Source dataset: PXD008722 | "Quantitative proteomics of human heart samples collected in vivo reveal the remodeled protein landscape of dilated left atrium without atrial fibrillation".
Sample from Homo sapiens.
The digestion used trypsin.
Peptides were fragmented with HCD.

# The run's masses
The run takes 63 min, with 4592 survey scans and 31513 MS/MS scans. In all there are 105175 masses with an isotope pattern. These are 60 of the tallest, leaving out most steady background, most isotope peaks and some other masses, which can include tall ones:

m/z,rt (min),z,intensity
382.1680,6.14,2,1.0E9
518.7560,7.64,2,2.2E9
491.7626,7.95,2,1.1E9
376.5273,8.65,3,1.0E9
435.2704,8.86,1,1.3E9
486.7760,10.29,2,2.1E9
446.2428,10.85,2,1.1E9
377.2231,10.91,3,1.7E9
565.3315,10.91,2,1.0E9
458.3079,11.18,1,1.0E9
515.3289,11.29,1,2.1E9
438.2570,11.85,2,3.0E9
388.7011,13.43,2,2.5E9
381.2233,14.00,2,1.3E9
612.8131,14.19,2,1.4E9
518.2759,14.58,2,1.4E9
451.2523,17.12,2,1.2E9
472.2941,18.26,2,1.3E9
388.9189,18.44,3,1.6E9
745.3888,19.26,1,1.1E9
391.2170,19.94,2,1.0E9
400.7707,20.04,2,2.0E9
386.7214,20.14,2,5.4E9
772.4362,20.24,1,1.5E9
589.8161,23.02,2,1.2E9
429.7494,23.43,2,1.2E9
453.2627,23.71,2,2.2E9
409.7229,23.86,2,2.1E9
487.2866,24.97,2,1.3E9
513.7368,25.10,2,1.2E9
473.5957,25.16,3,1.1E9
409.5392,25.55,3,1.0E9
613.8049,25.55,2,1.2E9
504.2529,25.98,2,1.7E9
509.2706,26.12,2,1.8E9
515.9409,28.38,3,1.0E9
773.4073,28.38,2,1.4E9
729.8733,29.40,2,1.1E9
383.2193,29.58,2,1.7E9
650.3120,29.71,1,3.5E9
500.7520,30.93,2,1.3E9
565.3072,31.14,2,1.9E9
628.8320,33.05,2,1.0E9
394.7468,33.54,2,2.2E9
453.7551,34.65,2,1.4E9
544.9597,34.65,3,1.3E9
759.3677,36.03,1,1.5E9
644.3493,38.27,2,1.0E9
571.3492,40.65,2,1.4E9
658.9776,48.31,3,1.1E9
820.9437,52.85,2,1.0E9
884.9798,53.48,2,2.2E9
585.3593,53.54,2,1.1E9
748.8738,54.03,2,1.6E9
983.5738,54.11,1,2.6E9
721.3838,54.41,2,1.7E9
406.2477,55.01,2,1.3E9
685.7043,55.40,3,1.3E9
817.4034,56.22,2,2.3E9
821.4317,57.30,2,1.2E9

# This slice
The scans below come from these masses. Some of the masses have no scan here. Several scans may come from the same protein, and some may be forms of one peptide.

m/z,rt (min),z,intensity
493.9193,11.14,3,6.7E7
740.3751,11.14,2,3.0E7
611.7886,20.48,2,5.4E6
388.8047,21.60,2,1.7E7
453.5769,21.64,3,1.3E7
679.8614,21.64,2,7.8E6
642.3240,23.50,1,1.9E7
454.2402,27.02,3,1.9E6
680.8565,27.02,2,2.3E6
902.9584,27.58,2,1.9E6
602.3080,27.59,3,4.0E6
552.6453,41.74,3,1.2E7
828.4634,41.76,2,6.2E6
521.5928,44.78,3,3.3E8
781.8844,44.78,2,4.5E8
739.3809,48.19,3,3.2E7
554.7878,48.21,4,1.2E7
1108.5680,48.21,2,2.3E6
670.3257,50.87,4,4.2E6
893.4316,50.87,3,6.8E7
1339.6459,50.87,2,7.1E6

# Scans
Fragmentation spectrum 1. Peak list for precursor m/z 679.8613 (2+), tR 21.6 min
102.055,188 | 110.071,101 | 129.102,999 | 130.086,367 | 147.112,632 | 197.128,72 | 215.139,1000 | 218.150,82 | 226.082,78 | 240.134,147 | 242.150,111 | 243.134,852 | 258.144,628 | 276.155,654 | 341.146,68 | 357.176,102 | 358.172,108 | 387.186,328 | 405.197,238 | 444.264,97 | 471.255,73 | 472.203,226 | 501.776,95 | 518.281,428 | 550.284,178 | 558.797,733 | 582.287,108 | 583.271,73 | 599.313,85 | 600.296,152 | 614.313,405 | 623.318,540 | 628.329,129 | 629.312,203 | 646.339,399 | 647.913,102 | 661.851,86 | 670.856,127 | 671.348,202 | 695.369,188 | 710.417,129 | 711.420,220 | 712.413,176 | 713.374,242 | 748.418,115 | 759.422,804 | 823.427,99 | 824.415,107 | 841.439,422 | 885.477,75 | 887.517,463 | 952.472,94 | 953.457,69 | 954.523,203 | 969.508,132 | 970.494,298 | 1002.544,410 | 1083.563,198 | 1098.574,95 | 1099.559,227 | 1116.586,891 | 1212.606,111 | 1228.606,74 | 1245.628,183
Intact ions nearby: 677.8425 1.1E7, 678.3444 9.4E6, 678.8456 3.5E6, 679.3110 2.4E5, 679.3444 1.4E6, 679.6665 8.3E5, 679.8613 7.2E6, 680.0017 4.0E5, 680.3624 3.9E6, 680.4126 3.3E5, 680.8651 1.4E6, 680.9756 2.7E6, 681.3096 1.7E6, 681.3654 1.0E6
Best candidate: LENDKLQLEEK (confident, 99%)
Matched peaks: 102.055 (Imm-E); 129.102 (y1-18); 130.086 (y1-17); 147.112 (y1); 215.139 (a2); 242.150 (internal LQ); 243.134 (b2); 258.144 (y2-18); 276.155 (y2); 357.176 (b3); 358.172 (internal NDK); 387.186 (y3-18); 405.197 (y3); 444.264 (y7^2); 471.255 (internal NDKL); 472.203 (b4); 501.776 (y8^2); 518.281 (y4); 550.284 (y9-17^2); 558.797 (y9^2); 582.287 (b5-18); 583.271 (b5-17); 600.296 (b5); 614.313 (y10-18^2); 623.318 (y10^2); 628.329 (y5-18); 629.312 (y5-17); 646.339 (y5); 670.856 (parent-18^2); 671.348 (parent-17^2); 695.369 (b6-18); 713.374 (b6); 759.422 (y6); 823.427 (b7-18); 824.415 (b7-17); 841.439 (b7); 887.517 (y7); 954.523 (b8); 1002.544 (y8); 1083.563 (b9); 1098.574 (y9-18); 1099.559 (y9-17); 1116.586 (y9); 1212.606 (b10); 1228.606 (y10-17); 1245.628 (y10)

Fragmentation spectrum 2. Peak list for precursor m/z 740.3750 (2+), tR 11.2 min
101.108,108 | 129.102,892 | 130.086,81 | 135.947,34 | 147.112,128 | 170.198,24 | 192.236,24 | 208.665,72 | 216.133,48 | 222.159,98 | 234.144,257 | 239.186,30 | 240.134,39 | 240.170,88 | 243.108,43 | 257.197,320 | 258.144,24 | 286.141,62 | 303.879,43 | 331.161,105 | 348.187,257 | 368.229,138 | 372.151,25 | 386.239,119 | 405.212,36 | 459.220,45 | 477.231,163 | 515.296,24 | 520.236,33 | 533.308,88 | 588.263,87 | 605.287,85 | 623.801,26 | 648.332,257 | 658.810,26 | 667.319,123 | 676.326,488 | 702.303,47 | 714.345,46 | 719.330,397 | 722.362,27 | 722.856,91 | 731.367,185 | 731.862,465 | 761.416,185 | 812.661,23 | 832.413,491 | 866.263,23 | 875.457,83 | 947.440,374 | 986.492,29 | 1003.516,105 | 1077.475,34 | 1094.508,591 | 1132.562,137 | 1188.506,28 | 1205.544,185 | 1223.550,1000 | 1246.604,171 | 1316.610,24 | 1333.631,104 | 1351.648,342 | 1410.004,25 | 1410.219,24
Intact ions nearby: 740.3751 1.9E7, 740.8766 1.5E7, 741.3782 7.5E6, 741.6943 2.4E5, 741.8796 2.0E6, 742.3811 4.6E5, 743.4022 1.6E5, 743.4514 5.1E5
Best candidate: KKEFDINQQ[Deamidated]NSK (confident, 99%)
Matched peaks: 101.108 (a1); 129.102 (y1-18); 130.086 (y1-17); 147.112 (y1); 216.133 (y2-18); 234.144 (y2); 239.186 (b2-18); 240.134 (internal KE-18); 240.170 (b2-17); 243.108 (internal NQ); 257.197 (b2); 258.144 (internal KE); 331.161 (y3-17); 348.187 (y3); 368.229 (b3-18); 372.151 (internal NQQ[Deamidated]); 386.239 (b3); 405.212 (internal KEF); 459.220 (y4-18); 477.231 (y4); 515.296 (b4-18); 520.236 (internal KEFD); 533.308 (b4); 588.263 (y5-17); 605.287 (y5); 623.801 (b10^2); 648.332 (b5); 658.810 (b11-17^2); 667.319 (b11^2); 676.326 (y11^2); 702.303 (y6-17); 719.330 (y6); 731.367 (parent-18^2); 731.862 (parent-17^2); 761.416 (b6); 832.413 (y7); 875.457 (b7); 947.440 (y8); 986.492 (b8-17); 1003.516 (b8); 1077.475 (y9-17); 1094.508 (y9); 1132.562 (b9); 1205.544 (y10-18); 1223.550 (y10); 1246.604 (b10); 1316.610 (b11-17); 1333.631 (b11); 1351.648 (y11)

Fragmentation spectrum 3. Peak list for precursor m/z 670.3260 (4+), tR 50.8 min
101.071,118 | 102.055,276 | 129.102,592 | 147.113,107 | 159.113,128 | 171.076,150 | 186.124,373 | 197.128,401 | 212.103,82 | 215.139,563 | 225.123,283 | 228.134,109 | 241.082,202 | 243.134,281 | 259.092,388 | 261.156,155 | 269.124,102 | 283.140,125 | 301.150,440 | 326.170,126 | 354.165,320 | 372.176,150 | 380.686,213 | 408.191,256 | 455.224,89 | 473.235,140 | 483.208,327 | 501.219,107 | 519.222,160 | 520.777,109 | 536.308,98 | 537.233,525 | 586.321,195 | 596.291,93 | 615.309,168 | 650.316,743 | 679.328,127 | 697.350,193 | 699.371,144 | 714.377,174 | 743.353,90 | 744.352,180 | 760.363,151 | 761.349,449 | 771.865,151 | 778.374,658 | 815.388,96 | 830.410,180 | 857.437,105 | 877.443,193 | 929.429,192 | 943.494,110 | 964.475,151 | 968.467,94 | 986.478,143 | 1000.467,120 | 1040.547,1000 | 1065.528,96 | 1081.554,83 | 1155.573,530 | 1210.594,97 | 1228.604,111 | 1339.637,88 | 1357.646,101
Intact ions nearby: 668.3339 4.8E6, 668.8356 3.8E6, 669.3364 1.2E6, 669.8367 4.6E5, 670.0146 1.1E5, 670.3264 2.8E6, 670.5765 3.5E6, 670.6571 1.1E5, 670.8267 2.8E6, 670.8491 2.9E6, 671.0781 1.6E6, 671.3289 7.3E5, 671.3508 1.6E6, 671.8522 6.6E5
Best candidate: ELEEISERLEEAGGATSVQIEM[Oxidation]NK (confident, 99%)
Matched peaks: 101.071 (Imm-Q); 102.055 (a1); 129.102 (y1-18); 147.113 (y1); 215.139 (a2); 225.123 (b2-18); 228.134 (internal VQ); 241.082 (internal EE-18); 243.134 (b2); 259.092 (internal EE); 261.156 (y2); 354.165 (b3-18); 372.176 (b3); 380.686 (y6-18^2); 408.191 (y3); 473.235 (y4-64); 483.208 (b4-18); 501.219 (b4); 519.222 (y4-18); 537.233 (y4); 586.321 (y5-64); 596.291 (b5-18); 650.316 (y5); 679.328 (b11^2); 714.377 (y6-64); 743.353 (b13^2); 760.363 (y6-18); 761.349 (y6-17); 771.865 (b14^2); 778.374 (y6); 877.443 (y7); 964.475 (y8); 968.467 (b8-18); 986.478 (b8); 1065.528 (y9); 1081.554 (b9-18); 1210.594 (b10-18); 1228.604 (b10); 1339.637 (b11-18); 1357.646 (b11)
Probable second peptide in the scan: GKDPLMYFIEK, 2+, precursor 670.85. Ions: 186.124 (b2); 301.150 (b3); 536.308 (y4); 699.371 (y5); 830.410 (y6); 943.494 (y7); 1040.547 (y8); 1155.573 (y9)

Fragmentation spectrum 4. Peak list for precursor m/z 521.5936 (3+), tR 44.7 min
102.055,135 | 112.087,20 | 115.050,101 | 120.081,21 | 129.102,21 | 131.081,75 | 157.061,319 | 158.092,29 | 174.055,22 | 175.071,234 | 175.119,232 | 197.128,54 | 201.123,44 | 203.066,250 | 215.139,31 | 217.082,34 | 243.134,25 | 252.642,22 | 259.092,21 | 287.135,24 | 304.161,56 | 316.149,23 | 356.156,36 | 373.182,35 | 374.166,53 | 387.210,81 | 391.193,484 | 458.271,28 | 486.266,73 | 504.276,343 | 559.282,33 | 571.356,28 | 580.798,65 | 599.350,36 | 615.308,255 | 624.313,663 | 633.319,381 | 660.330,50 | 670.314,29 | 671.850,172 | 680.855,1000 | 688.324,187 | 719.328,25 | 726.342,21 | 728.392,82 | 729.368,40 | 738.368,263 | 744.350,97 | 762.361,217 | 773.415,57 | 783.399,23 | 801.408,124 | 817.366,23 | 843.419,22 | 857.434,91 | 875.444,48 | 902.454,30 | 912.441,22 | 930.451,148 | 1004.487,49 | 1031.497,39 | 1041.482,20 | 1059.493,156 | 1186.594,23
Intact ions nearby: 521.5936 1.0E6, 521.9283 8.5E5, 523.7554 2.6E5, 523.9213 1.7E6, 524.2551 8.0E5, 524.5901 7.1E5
Best candidate: SDLSRELEEISER (confident, 99%)
Matched peaks: 102.055 (Imm-E); 112.087 (Imm-R-17); 158.092 (y1-17); 175.071 (a2); 175.119 (y1); 201.123 (internal LS); 203.066 (b2); 215.139 (internal EL-28); 217.082 (internal SE); 243.134 (internal EL); 252.642 (y4^2); 259.092 (internal EE); 287.135 (y2-17); 304.161 (y2); 316.149 (b3); 373.182 (y3-18); 374.166 (y3-17); 391.193 (y3); 486.266 (y4-18); 504.276 (y4); 559.282 (b5); 580.798 (y9^2); 615.308 (y5-18); 624.313 (y10^2); 633.319 (y5); 660.330 (a6); 670.314 (b6-18); 671.850 (y11-18^2); 680.855 (y11^2); 688.324 (b6); 729.368 (y12-18^2); 738.368 (y12^2); 744.350 (y6-18); 762.361 (y6); 773.415 (a7); 783.399 (b7-18); 801.408 (b7); 857.434 (y7-18); 875.444 (y7); 902.454 (a8); 912.441 (b8-18); 930.451 (b8); 1004.487 (y8); 1031.497 (a9); 1041.482 (b9-18); 1059.493 (b9)

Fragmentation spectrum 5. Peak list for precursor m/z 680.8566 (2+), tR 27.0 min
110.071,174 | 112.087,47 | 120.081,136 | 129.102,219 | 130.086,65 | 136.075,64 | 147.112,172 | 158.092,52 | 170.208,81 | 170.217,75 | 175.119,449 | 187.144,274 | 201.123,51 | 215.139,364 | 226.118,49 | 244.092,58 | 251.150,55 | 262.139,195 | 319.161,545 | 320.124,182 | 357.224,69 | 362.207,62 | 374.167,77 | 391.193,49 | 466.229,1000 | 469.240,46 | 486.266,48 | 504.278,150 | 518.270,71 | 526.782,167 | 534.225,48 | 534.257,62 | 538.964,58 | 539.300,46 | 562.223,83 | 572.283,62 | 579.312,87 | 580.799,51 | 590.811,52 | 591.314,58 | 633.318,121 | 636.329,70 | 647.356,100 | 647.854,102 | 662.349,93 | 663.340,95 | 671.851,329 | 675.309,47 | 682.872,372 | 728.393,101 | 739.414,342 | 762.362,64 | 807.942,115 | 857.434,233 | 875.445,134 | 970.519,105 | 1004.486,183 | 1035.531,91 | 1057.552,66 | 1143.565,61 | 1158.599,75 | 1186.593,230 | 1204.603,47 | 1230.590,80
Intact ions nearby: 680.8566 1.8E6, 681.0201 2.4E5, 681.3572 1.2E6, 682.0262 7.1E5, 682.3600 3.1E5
Compared with scan 4, the neutral mass is about 202.06 Da lighter. Shared peaks include that scan's y1, y3, y4, y5, y6, y7, y8 and y9^2. Moved by the same mass: scan 4's b5 to 357.224 (b3 here), b6 to 486.266 (b4 here), b8 to 728.393 (b6 here), b9 to 857.434 (b7 here).
Best candidate: LSRELEEISER (confident, 99%)
Matched peaks: 112.087 (Imm-R-17); 158.092 (y1-17); 175.119 (y1); 201.123 (b2); 357.224 (b3); 374.167 (y3-17); 391.193 (y3); 469.240 (b4-17); 486.266 (b4); 504.278 (y4); 572.283 (y9-17^2); 580.799 (y9^2); 633.318 (y5); 671.851 (parent-18^2); 728.393 (b6); 762.362 (y6); 857.434 (b7); 875.445 (y7); 970.519 (b8); 1004.486 (y8); 1057.552 (b9); 1143.565 (y9-17); 1158.599 (a10); 1186.593 (b10); 1230.590 (y10-17)

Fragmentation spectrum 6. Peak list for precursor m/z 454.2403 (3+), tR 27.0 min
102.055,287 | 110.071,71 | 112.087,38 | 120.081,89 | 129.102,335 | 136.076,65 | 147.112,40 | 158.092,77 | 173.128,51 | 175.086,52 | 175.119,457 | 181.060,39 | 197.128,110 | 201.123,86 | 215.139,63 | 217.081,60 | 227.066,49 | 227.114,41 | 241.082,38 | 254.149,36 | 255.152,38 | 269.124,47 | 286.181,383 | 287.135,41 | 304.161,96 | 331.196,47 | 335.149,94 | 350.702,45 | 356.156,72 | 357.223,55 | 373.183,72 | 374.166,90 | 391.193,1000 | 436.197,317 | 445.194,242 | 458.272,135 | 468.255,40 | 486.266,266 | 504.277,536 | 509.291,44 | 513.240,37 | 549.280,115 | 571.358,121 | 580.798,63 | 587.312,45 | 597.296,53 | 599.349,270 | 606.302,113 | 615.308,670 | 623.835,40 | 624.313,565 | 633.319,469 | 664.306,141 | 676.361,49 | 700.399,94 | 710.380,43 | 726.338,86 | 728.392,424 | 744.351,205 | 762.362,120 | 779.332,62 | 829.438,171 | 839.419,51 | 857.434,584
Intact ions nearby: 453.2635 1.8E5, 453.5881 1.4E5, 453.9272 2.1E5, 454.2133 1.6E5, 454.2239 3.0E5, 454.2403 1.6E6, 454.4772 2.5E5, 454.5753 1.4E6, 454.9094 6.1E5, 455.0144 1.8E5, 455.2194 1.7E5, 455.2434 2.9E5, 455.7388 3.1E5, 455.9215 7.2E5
The same neutral mass as scan 5, at another charge and at about the same time. Recurring here: that scan's b6, b7, y1, y3, y4, y5, y6 and y9^2.
Best candidate: LSRELEEISER (confident, 99%)
Matched peaks: 102.055 (Imm-E); 112.087 (Imm-R-17); 158.092 (y1-17); 173.128 (a2); 175.119 (y1); 201.123 (b2); 217.081 (internal SE); 287.135 (y2-17); 304.161 (y2); 357.223 (b3); 373.183 (y3-18); 374.166 (y3-17); 391.193 (y3); 458.272 (a4); 468.255 (b4-18); 486.266 (b4); 504.277 (y4); 571.358 (a5); 580.798 (y9^2); 599.349 (b5); 615.308 (y5-18); 624.313 (y10^2); 633.319 (y5); 700.399 (a6); 710.380 (b6-18); 728.392 (b6); 744.351 (y6-18); 762.362 (y6); 829.438 (a7); 839.419 (b7-18); 857.434 (b7)

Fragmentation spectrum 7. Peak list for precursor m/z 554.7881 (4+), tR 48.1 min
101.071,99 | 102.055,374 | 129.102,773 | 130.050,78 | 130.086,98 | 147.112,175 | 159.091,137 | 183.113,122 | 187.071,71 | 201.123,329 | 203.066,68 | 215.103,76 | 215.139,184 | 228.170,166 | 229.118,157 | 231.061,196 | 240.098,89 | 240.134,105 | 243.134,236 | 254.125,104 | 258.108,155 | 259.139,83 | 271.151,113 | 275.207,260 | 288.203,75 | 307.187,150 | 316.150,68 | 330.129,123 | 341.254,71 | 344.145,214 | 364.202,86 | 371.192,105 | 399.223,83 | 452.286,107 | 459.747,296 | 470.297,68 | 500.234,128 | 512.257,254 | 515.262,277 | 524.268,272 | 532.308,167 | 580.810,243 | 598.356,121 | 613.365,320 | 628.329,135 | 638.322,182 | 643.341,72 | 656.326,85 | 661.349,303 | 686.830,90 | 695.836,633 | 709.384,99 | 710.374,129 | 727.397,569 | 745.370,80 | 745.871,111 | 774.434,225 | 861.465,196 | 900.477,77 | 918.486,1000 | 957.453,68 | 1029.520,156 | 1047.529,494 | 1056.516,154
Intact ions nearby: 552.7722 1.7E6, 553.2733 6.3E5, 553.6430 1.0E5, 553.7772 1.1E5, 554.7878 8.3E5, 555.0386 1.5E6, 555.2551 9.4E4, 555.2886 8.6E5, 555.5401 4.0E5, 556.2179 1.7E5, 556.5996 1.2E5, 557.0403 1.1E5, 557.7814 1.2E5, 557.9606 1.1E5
Best candidate: VKLEQQ[Deamidated]VDDLEGSLEQEKK (fairly confident, 95%)
Matched peaks: 101.071 (Imm-Q); 102.055 (Imm-E); 129.102 (y1-18); 130.086 (y1-17); 147.112 (y1); 183.113 (internal SL-18); 187.071 (internal EG); 201.123 (internal SL); 203.066 (internal DD-28); 215.103 (internal VD); 215.139 (internal LE-28); 228.170 (b2); 229.118 (internal Q[Deamidated]V); 231.061 (internal DD); 240.098 (internal EQ-18); 243.134 (internal LE); 258.108 (internal EQ); 275.207 (y2); 330.129 (internal VDD); 341.254 (b3); 344.145 (internal Q[Deamidated]VD); 364.202 (b6^2); 371.192 (internal LEQ); 452.286 (b4-18); 459.747 (y8^2); 470.297 (b4); 500.234 (internal LEQQ[Deamidated]); 515.262 (y9-18^2); 524.268 (y9^2); 532.308 (y4); 580.810 (y10^2); 598.356 (b5); 638.322 (y11^2); 643.341 (y5-18); 661.349 (y5); 686.830 (y12-18^2); 695.836 (y12^2); 709.384 (b6-18); 710.374 (b6-17); 727.397 (b6); 745.370 (y13^2); 745.871 (y13^2 13C); 774.434 (y6); 861.465 (y7); 900.477 (y8-18); 918.486 (y8); 1029.520 (y9-18); 1047.529 (y9); 1056.516 (b9)

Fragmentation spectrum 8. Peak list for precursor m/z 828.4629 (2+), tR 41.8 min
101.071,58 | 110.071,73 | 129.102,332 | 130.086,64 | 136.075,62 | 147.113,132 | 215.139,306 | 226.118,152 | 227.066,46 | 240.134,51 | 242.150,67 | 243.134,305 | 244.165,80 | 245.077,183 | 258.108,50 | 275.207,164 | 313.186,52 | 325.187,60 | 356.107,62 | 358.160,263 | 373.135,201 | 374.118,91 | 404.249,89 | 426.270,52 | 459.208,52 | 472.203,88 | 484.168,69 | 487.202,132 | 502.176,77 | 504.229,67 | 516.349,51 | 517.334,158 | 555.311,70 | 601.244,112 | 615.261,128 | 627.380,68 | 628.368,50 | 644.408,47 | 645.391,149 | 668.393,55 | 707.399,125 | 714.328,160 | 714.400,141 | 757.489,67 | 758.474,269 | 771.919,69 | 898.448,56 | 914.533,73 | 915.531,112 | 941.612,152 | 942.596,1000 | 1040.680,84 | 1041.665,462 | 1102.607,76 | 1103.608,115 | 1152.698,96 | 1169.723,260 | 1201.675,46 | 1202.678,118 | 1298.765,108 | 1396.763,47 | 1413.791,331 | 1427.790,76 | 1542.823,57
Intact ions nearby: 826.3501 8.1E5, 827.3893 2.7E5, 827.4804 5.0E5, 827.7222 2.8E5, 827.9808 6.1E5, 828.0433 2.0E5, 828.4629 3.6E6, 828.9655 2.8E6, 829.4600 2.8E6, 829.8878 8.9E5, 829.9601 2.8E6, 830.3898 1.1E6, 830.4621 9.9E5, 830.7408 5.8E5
Best candidate: IEDEQVLALQLQ[Deamidated]KK (confident, 98%)
Matched peaks: 101.071 (Imm-Q); 129.102 (y1-18); 130.086 (y1-17); 147.113 (y1); 215.139 (a2); 227.066 (internal ED-18); 242.150 (internal LQ); 243.134 (b2); 245.077 (internal ED); 258.108 (internal EQ); 275.207 (y2); 313.186 (internal ALQ); 356.107 (internal EDE-18); 358.160 (b3); 373.135 (internal DEQ); 374.118 (internal EDE); 404.249 (y3); 426.270 (internal LALQ); 459.208 (a4); 472.203 (internal DEQV); 487.202 (b4); 502.176 (internal EDEQ); 517.334 (y4); 615.261 (b5); 628.368 (y5-17); 645.391 (y5); 707.399 (y12^2); 714.328 (b6); 758.474 (y6); 771.919 (y13^2); 898.448 (b8); 942.596 (y8); 1041.665 (y9); 1152.698 (y10-17); 1169.723 (y10); 1298.765 (y11); 1396.763 (y12-17); 1413.791 (y12); 1542.823 (y13)

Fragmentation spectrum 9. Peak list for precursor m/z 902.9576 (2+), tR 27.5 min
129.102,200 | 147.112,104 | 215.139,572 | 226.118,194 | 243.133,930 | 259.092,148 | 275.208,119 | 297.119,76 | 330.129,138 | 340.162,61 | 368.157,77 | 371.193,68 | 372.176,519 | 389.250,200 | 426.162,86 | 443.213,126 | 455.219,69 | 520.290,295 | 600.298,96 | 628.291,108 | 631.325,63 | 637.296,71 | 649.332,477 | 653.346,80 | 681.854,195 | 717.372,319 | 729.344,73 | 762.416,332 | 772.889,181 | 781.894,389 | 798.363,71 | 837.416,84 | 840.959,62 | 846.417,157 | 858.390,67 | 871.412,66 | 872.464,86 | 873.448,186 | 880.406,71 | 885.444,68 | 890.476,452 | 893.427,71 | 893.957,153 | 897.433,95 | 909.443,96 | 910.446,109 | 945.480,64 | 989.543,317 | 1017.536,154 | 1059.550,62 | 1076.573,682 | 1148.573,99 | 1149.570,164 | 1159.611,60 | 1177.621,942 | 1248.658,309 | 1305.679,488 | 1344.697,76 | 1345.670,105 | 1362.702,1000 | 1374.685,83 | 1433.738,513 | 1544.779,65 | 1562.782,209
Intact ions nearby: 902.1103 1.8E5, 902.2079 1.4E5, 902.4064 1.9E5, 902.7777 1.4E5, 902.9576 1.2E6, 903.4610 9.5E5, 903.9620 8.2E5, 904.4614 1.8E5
Best candidate: LEEAGGATSVQIEMNKK (confident, 99%)
Matched peaks: 129.102 (y1-18); 147.112 (y1); 215.139 (a2); 243.133 (b2); 259.092 (internal EE); 275.208 (y2); 330.129 (internal EEA); 371.193 (internal QIE); 372.176 (b3); 389.250 (y3); 443.213 (b4); 520.290 (y4); 600.298 (a7); 628.291 (b7); 631.325 (y5-18); 649.332 (y5); 653.346 (y12^2); 681.854 (y13^2); 717.372 (y14^2); 729.344 (b8); 762.416 (y6); 772.889 (y15-18^2); 781.894 (y15^2); 798.363 (b9-18); 837.416 (y16-18^2); 846.417 (y16^2); 872.464 (y7-18); 873.448 (y7-17); 890.476 (y7); 893.957 (parent-18^2); 897.433 (b10-18); 989.543 (y8); 1059.550 (y9-17); 1076.573 (y9); 1159.611 (y10-18); 1177.621 (y10); 1248.658 (y11); 1305.679 (y12); 1344.697 (y13-18); 1345.670 (y13-17); 1362.702 (y13); 1433.738 (y14); 1544.779 (y15-18); 1562.782 (y15)

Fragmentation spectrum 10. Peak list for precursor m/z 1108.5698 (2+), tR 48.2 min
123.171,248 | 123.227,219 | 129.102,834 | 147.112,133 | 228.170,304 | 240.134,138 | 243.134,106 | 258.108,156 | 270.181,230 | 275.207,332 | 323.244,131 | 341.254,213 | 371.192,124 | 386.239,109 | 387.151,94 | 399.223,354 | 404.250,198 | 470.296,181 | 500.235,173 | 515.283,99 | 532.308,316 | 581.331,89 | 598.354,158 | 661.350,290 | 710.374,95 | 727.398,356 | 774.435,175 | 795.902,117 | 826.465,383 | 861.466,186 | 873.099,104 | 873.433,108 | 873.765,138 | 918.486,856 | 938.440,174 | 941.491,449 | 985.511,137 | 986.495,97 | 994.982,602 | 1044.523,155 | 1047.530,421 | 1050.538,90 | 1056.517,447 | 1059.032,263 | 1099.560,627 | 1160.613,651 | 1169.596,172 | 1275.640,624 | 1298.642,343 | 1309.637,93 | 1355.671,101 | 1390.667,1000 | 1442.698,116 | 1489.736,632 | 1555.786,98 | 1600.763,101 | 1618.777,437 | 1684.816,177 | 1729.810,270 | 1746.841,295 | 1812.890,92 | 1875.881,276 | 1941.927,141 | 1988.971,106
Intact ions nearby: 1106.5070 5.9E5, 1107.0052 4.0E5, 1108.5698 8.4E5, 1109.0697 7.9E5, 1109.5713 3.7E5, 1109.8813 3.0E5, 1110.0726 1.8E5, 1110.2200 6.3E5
Same neutral mass as scan 7, at another charge and at about the same time. Shared peaks include that scan's y1, y2, y4, y5, y6, y7, y8 and y9.
Best candidate: VKLEQQ[Deamidated]VDDLEGSLEQEKK (confident, 99%)
Matched peaks: 129.102 (y1-18); 147.112 (y1); 228.170 (b2); 243.134 (internal LE); 258.108 (internal EQ); 275.207 (y2); 323.244 (b3-18); 341.254 (b3); 371.192 (internal LEQ); 386.239 (y3-18); 387.151 (internal EQQ[Deamidated]); 404.250 (y3); 470.296 (b4); 500.235 (internal LEQQ[Deamidated]); 515.283 (y4-17); 532.308 (y4); 581.331 (b5-17); 598.354 (b5); 661.350 (y5); 710.374 (b6-17); 727.398 (b6); 774.435 (y6); 826.465 (b7); 861.466 (y7); 918.486 (y8); 938.440 (y16^2); 941.491 (b8); 994.982 (y17^2); 1047.530 (y9); 1056.517 (b9); 1059.032 (y18^2); 1099.560 (parent-18^2); 1160.613 (y10); 1169.596 (b10); 1275.640 (y11); 1298.642 (b11); 1355.671 (b12); 1390.667 (y12); 1442.698 (b13); 1489.736 (y13); 1555.786 (b14); 1600.763 (y14-18); 1618.777 (y14); 1684.816 (b15); 1729.810 (y15-17); 1746.841 (y15); 1812.890 (b16); 1875.881 (y16); 1941.927 (b17); 1988.971 (y17)

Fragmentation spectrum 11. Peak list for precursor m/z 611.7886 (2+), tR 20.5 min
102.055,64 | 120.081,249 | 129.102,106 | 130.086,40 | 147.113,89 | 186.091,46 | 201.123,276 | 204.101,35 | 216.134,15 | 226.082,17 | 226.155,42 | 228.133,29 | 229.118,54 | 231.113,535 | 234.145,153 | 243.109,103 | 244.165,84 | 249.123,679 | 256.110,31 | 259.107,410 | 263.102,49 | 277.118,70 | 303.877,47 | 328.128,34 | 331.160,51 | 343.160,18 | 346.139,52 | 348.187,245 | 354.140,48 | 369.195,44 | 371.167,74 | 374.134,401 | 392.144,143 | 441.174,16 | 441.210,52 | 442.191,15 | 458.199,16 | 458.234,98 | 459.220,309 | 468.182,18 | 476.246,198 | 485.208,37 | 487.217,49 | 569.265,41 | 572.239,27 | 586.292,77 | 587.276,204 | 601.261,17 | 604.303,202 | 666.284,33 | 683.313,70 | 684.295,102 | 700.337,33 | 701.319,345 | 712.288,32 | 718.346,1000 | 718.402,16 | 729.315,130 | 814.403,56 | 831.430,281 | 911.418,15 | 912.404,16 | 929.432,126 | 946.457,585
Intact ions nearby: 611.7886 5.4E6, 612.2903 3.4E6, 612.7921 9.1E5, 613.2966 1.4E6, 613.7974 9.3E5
Against scan 2, the neutral mass is about 257.17 Da lighter. Recurring here: scan 2's y1, y2 and y3.
Best candidate: EFDINQQNSK (confident, 99%)
Matched peaks: 102.055 (a1); 120.081 (Imm-F); 129.102 (y1-18); 130.086 (y1-17); 147.113 (y1); 201.123 (internal DI-28); 216.134 (y2-18); 228.133 (internal IN); 229.118 (internal DI); 234.145 (y2); 243.109 (internal NQ); 249.123 (a2); 259.107 (b2-18); 263.102 (internal FD); 277.118 (b2); 331.160 (y3-17); 343.160 (internal DIN); 348.187 (y3); 371.167 (internal NQQ); 374.134 (b3-18); 392.144 (b3); 458.199 (internal QQNS); 458.234 (y4-18); 459.220 (y4-17); 476.246 (y4); 485.208 (internal NQQN); 487.217 (b4-18); 586.292 (y5-18); 587.276 (y5-17); 601.261 (b5-18); 604.303 (y5); 700.337 (y6-18); 701.319 (y6-17); 718.346 (y6); 729.315 (b6-18); 814.403 (y7-17); 831.430 (y7); 929.432 (y8-17); 946.457 (y8)

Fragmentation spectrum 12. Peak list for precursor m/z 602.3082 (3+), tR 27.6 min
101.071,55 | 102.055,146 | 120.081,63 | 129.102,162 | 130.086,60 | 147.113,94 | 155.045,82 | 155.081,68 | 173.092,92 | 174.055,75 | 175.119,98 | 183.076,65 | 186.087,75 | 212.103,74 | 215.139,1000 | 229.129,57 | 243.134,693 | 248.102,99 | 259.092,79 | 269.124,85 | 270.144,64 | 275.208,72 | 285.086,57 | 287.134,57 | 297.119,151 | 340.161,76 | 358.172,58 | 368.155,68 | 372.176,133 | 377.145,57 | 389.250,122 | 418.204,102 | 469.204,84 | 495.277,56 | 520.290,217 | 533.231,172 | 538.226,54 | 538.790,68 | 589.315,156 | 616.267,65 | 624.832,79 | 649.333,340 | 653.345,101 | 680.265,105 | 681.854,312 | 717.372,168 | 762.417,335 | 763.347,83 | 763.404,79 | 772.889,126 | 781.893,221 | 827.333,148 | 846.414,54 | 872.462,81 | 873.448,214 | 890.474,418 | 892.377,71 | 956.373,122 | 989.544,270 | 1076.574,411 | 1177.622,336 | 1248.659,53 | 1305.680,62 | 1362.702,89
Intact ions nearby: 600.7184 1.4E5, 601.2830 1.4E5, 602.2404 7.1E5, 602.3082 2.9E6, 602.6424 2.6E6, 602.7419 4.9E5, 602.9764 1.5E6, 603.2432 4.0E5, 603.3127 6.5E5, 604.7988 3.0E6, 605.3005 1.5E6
The same neutral mass as scan 9, at another charge and at about the same time. The peaks in common include scan 9's y11, y12, y12^2, y13, y13^2, y14^2, y15^2 and y16^2.
Best candidate: LEEAGGATSVQIEMNKK (confident, 99%)
Matched peaks: 101.071 (Imm-Q); 102.055 (Imm-E); 129.102 (y1-18); 130.086 (y1-17); 147.113 (y1); 155.081 (internal AT-18); 173.092 (internal AT); 186.087 (internal AGG); 215.139 (a2); 243.134 (b2); 259.092 (internal EE); 275.208 (y2); 287.134 (internal GGAT); 372.176 (b3); 389.250 (y3); 495.277 (y8^2); 520.290 (y4); 538.790 (y9^2); 589.315 (y10^2); 624.832 (y11^2); 649.333 (y5); 653.345 (y12^2); 681.854 (y13^2); 717.372 (y14^2); 762.417 (y6); 772.889 (y15-18^2); 781.893 (y15^2); 846.414 (y16^2); 872.462 (y7-18); 873.448 (y7-17); 890.474 (y7); 989.544 (y8); 1076.574 (y9); 1177.622 (y10); 1248.659 (y11); 1305.680 (y12); 1362.702 (y13)

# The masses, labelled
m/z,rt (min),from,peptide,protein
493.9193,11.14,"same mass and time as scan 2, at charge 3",KKEFDINQQ[Deamidated]NSK,MYH6
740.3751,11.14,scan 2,KKEFDINQQ[Deamidated]NSK,MYH6
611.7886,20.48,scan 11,EFDINQQNSK,MYH6
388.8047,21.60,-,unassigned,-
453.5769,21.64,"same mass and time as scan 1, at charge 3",LENDKLQLEEK,MYH6
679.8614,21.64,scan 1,LENDKLQLEEK,MYH6
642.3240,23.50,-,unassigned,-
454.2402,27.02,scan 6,LSRELEEISER,MYH6 (or a close relative)
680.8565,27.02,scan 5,LSRELEEISER,MYH6 (or a close relative)
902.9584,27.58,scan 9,LEEAGGATSVQIEMNKK,MYH6 (or a close relative)
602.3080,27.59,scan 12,LEEAGGATSVQIEMNKK,MYH6 (or a close relative)
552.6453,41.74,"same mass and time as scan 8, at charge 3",IEDEQVLALQLQ[Deamidated]KK,MYH6
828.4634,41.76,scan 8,IEDEQVLALQLQ[Deamidated]KK,MYH6
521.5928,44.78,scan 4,SDLSRELEEISER,MYH6 (or a close relative)
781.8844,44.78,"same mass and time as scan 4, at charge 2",SDLSRELEEISER,MYH6 (or a close relative)
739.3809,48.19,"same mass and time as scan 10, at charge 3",VKLEQQ[Deamidated]VDDLEGSLEQEKK,MYH6 (or a close relative)
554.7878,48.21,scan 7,VKLEQQ[Deamidated]VDDLEGSLEQEKK,MYH6 (or a close relative)
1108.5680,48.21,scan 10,VKLEQQ[Deamidated]VDDLEGSLEQEKK,MYH6 (or a close relative)
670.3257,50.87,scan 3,ELEEISERLEEAGGATSVQIEM[Oxidation]NK,MYH6 (or a close relative)
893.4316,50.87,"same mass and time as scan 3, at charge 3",ELEEISERLEEAGGATSVQIEM[Oxidation]NK,MYH6 (or a close relative)
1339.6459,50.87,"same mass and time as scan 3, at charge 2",ELEEISERLEEAGGATSVQIEM[Oxidation]NK,MYH6 (or a close relative)

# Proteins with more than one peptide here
- Scans 1, 2, 3, 4, 5, 6, 7, 8, 9, 10, 11 and 12: 9 peptides of Myosin-6 (MYH6, P13533). These scans cover residues 1027-1045, 1071-1081, 1084-1109 and 1139-1168 of its 1939 residues. 5 of the peptides could also come from a close relative.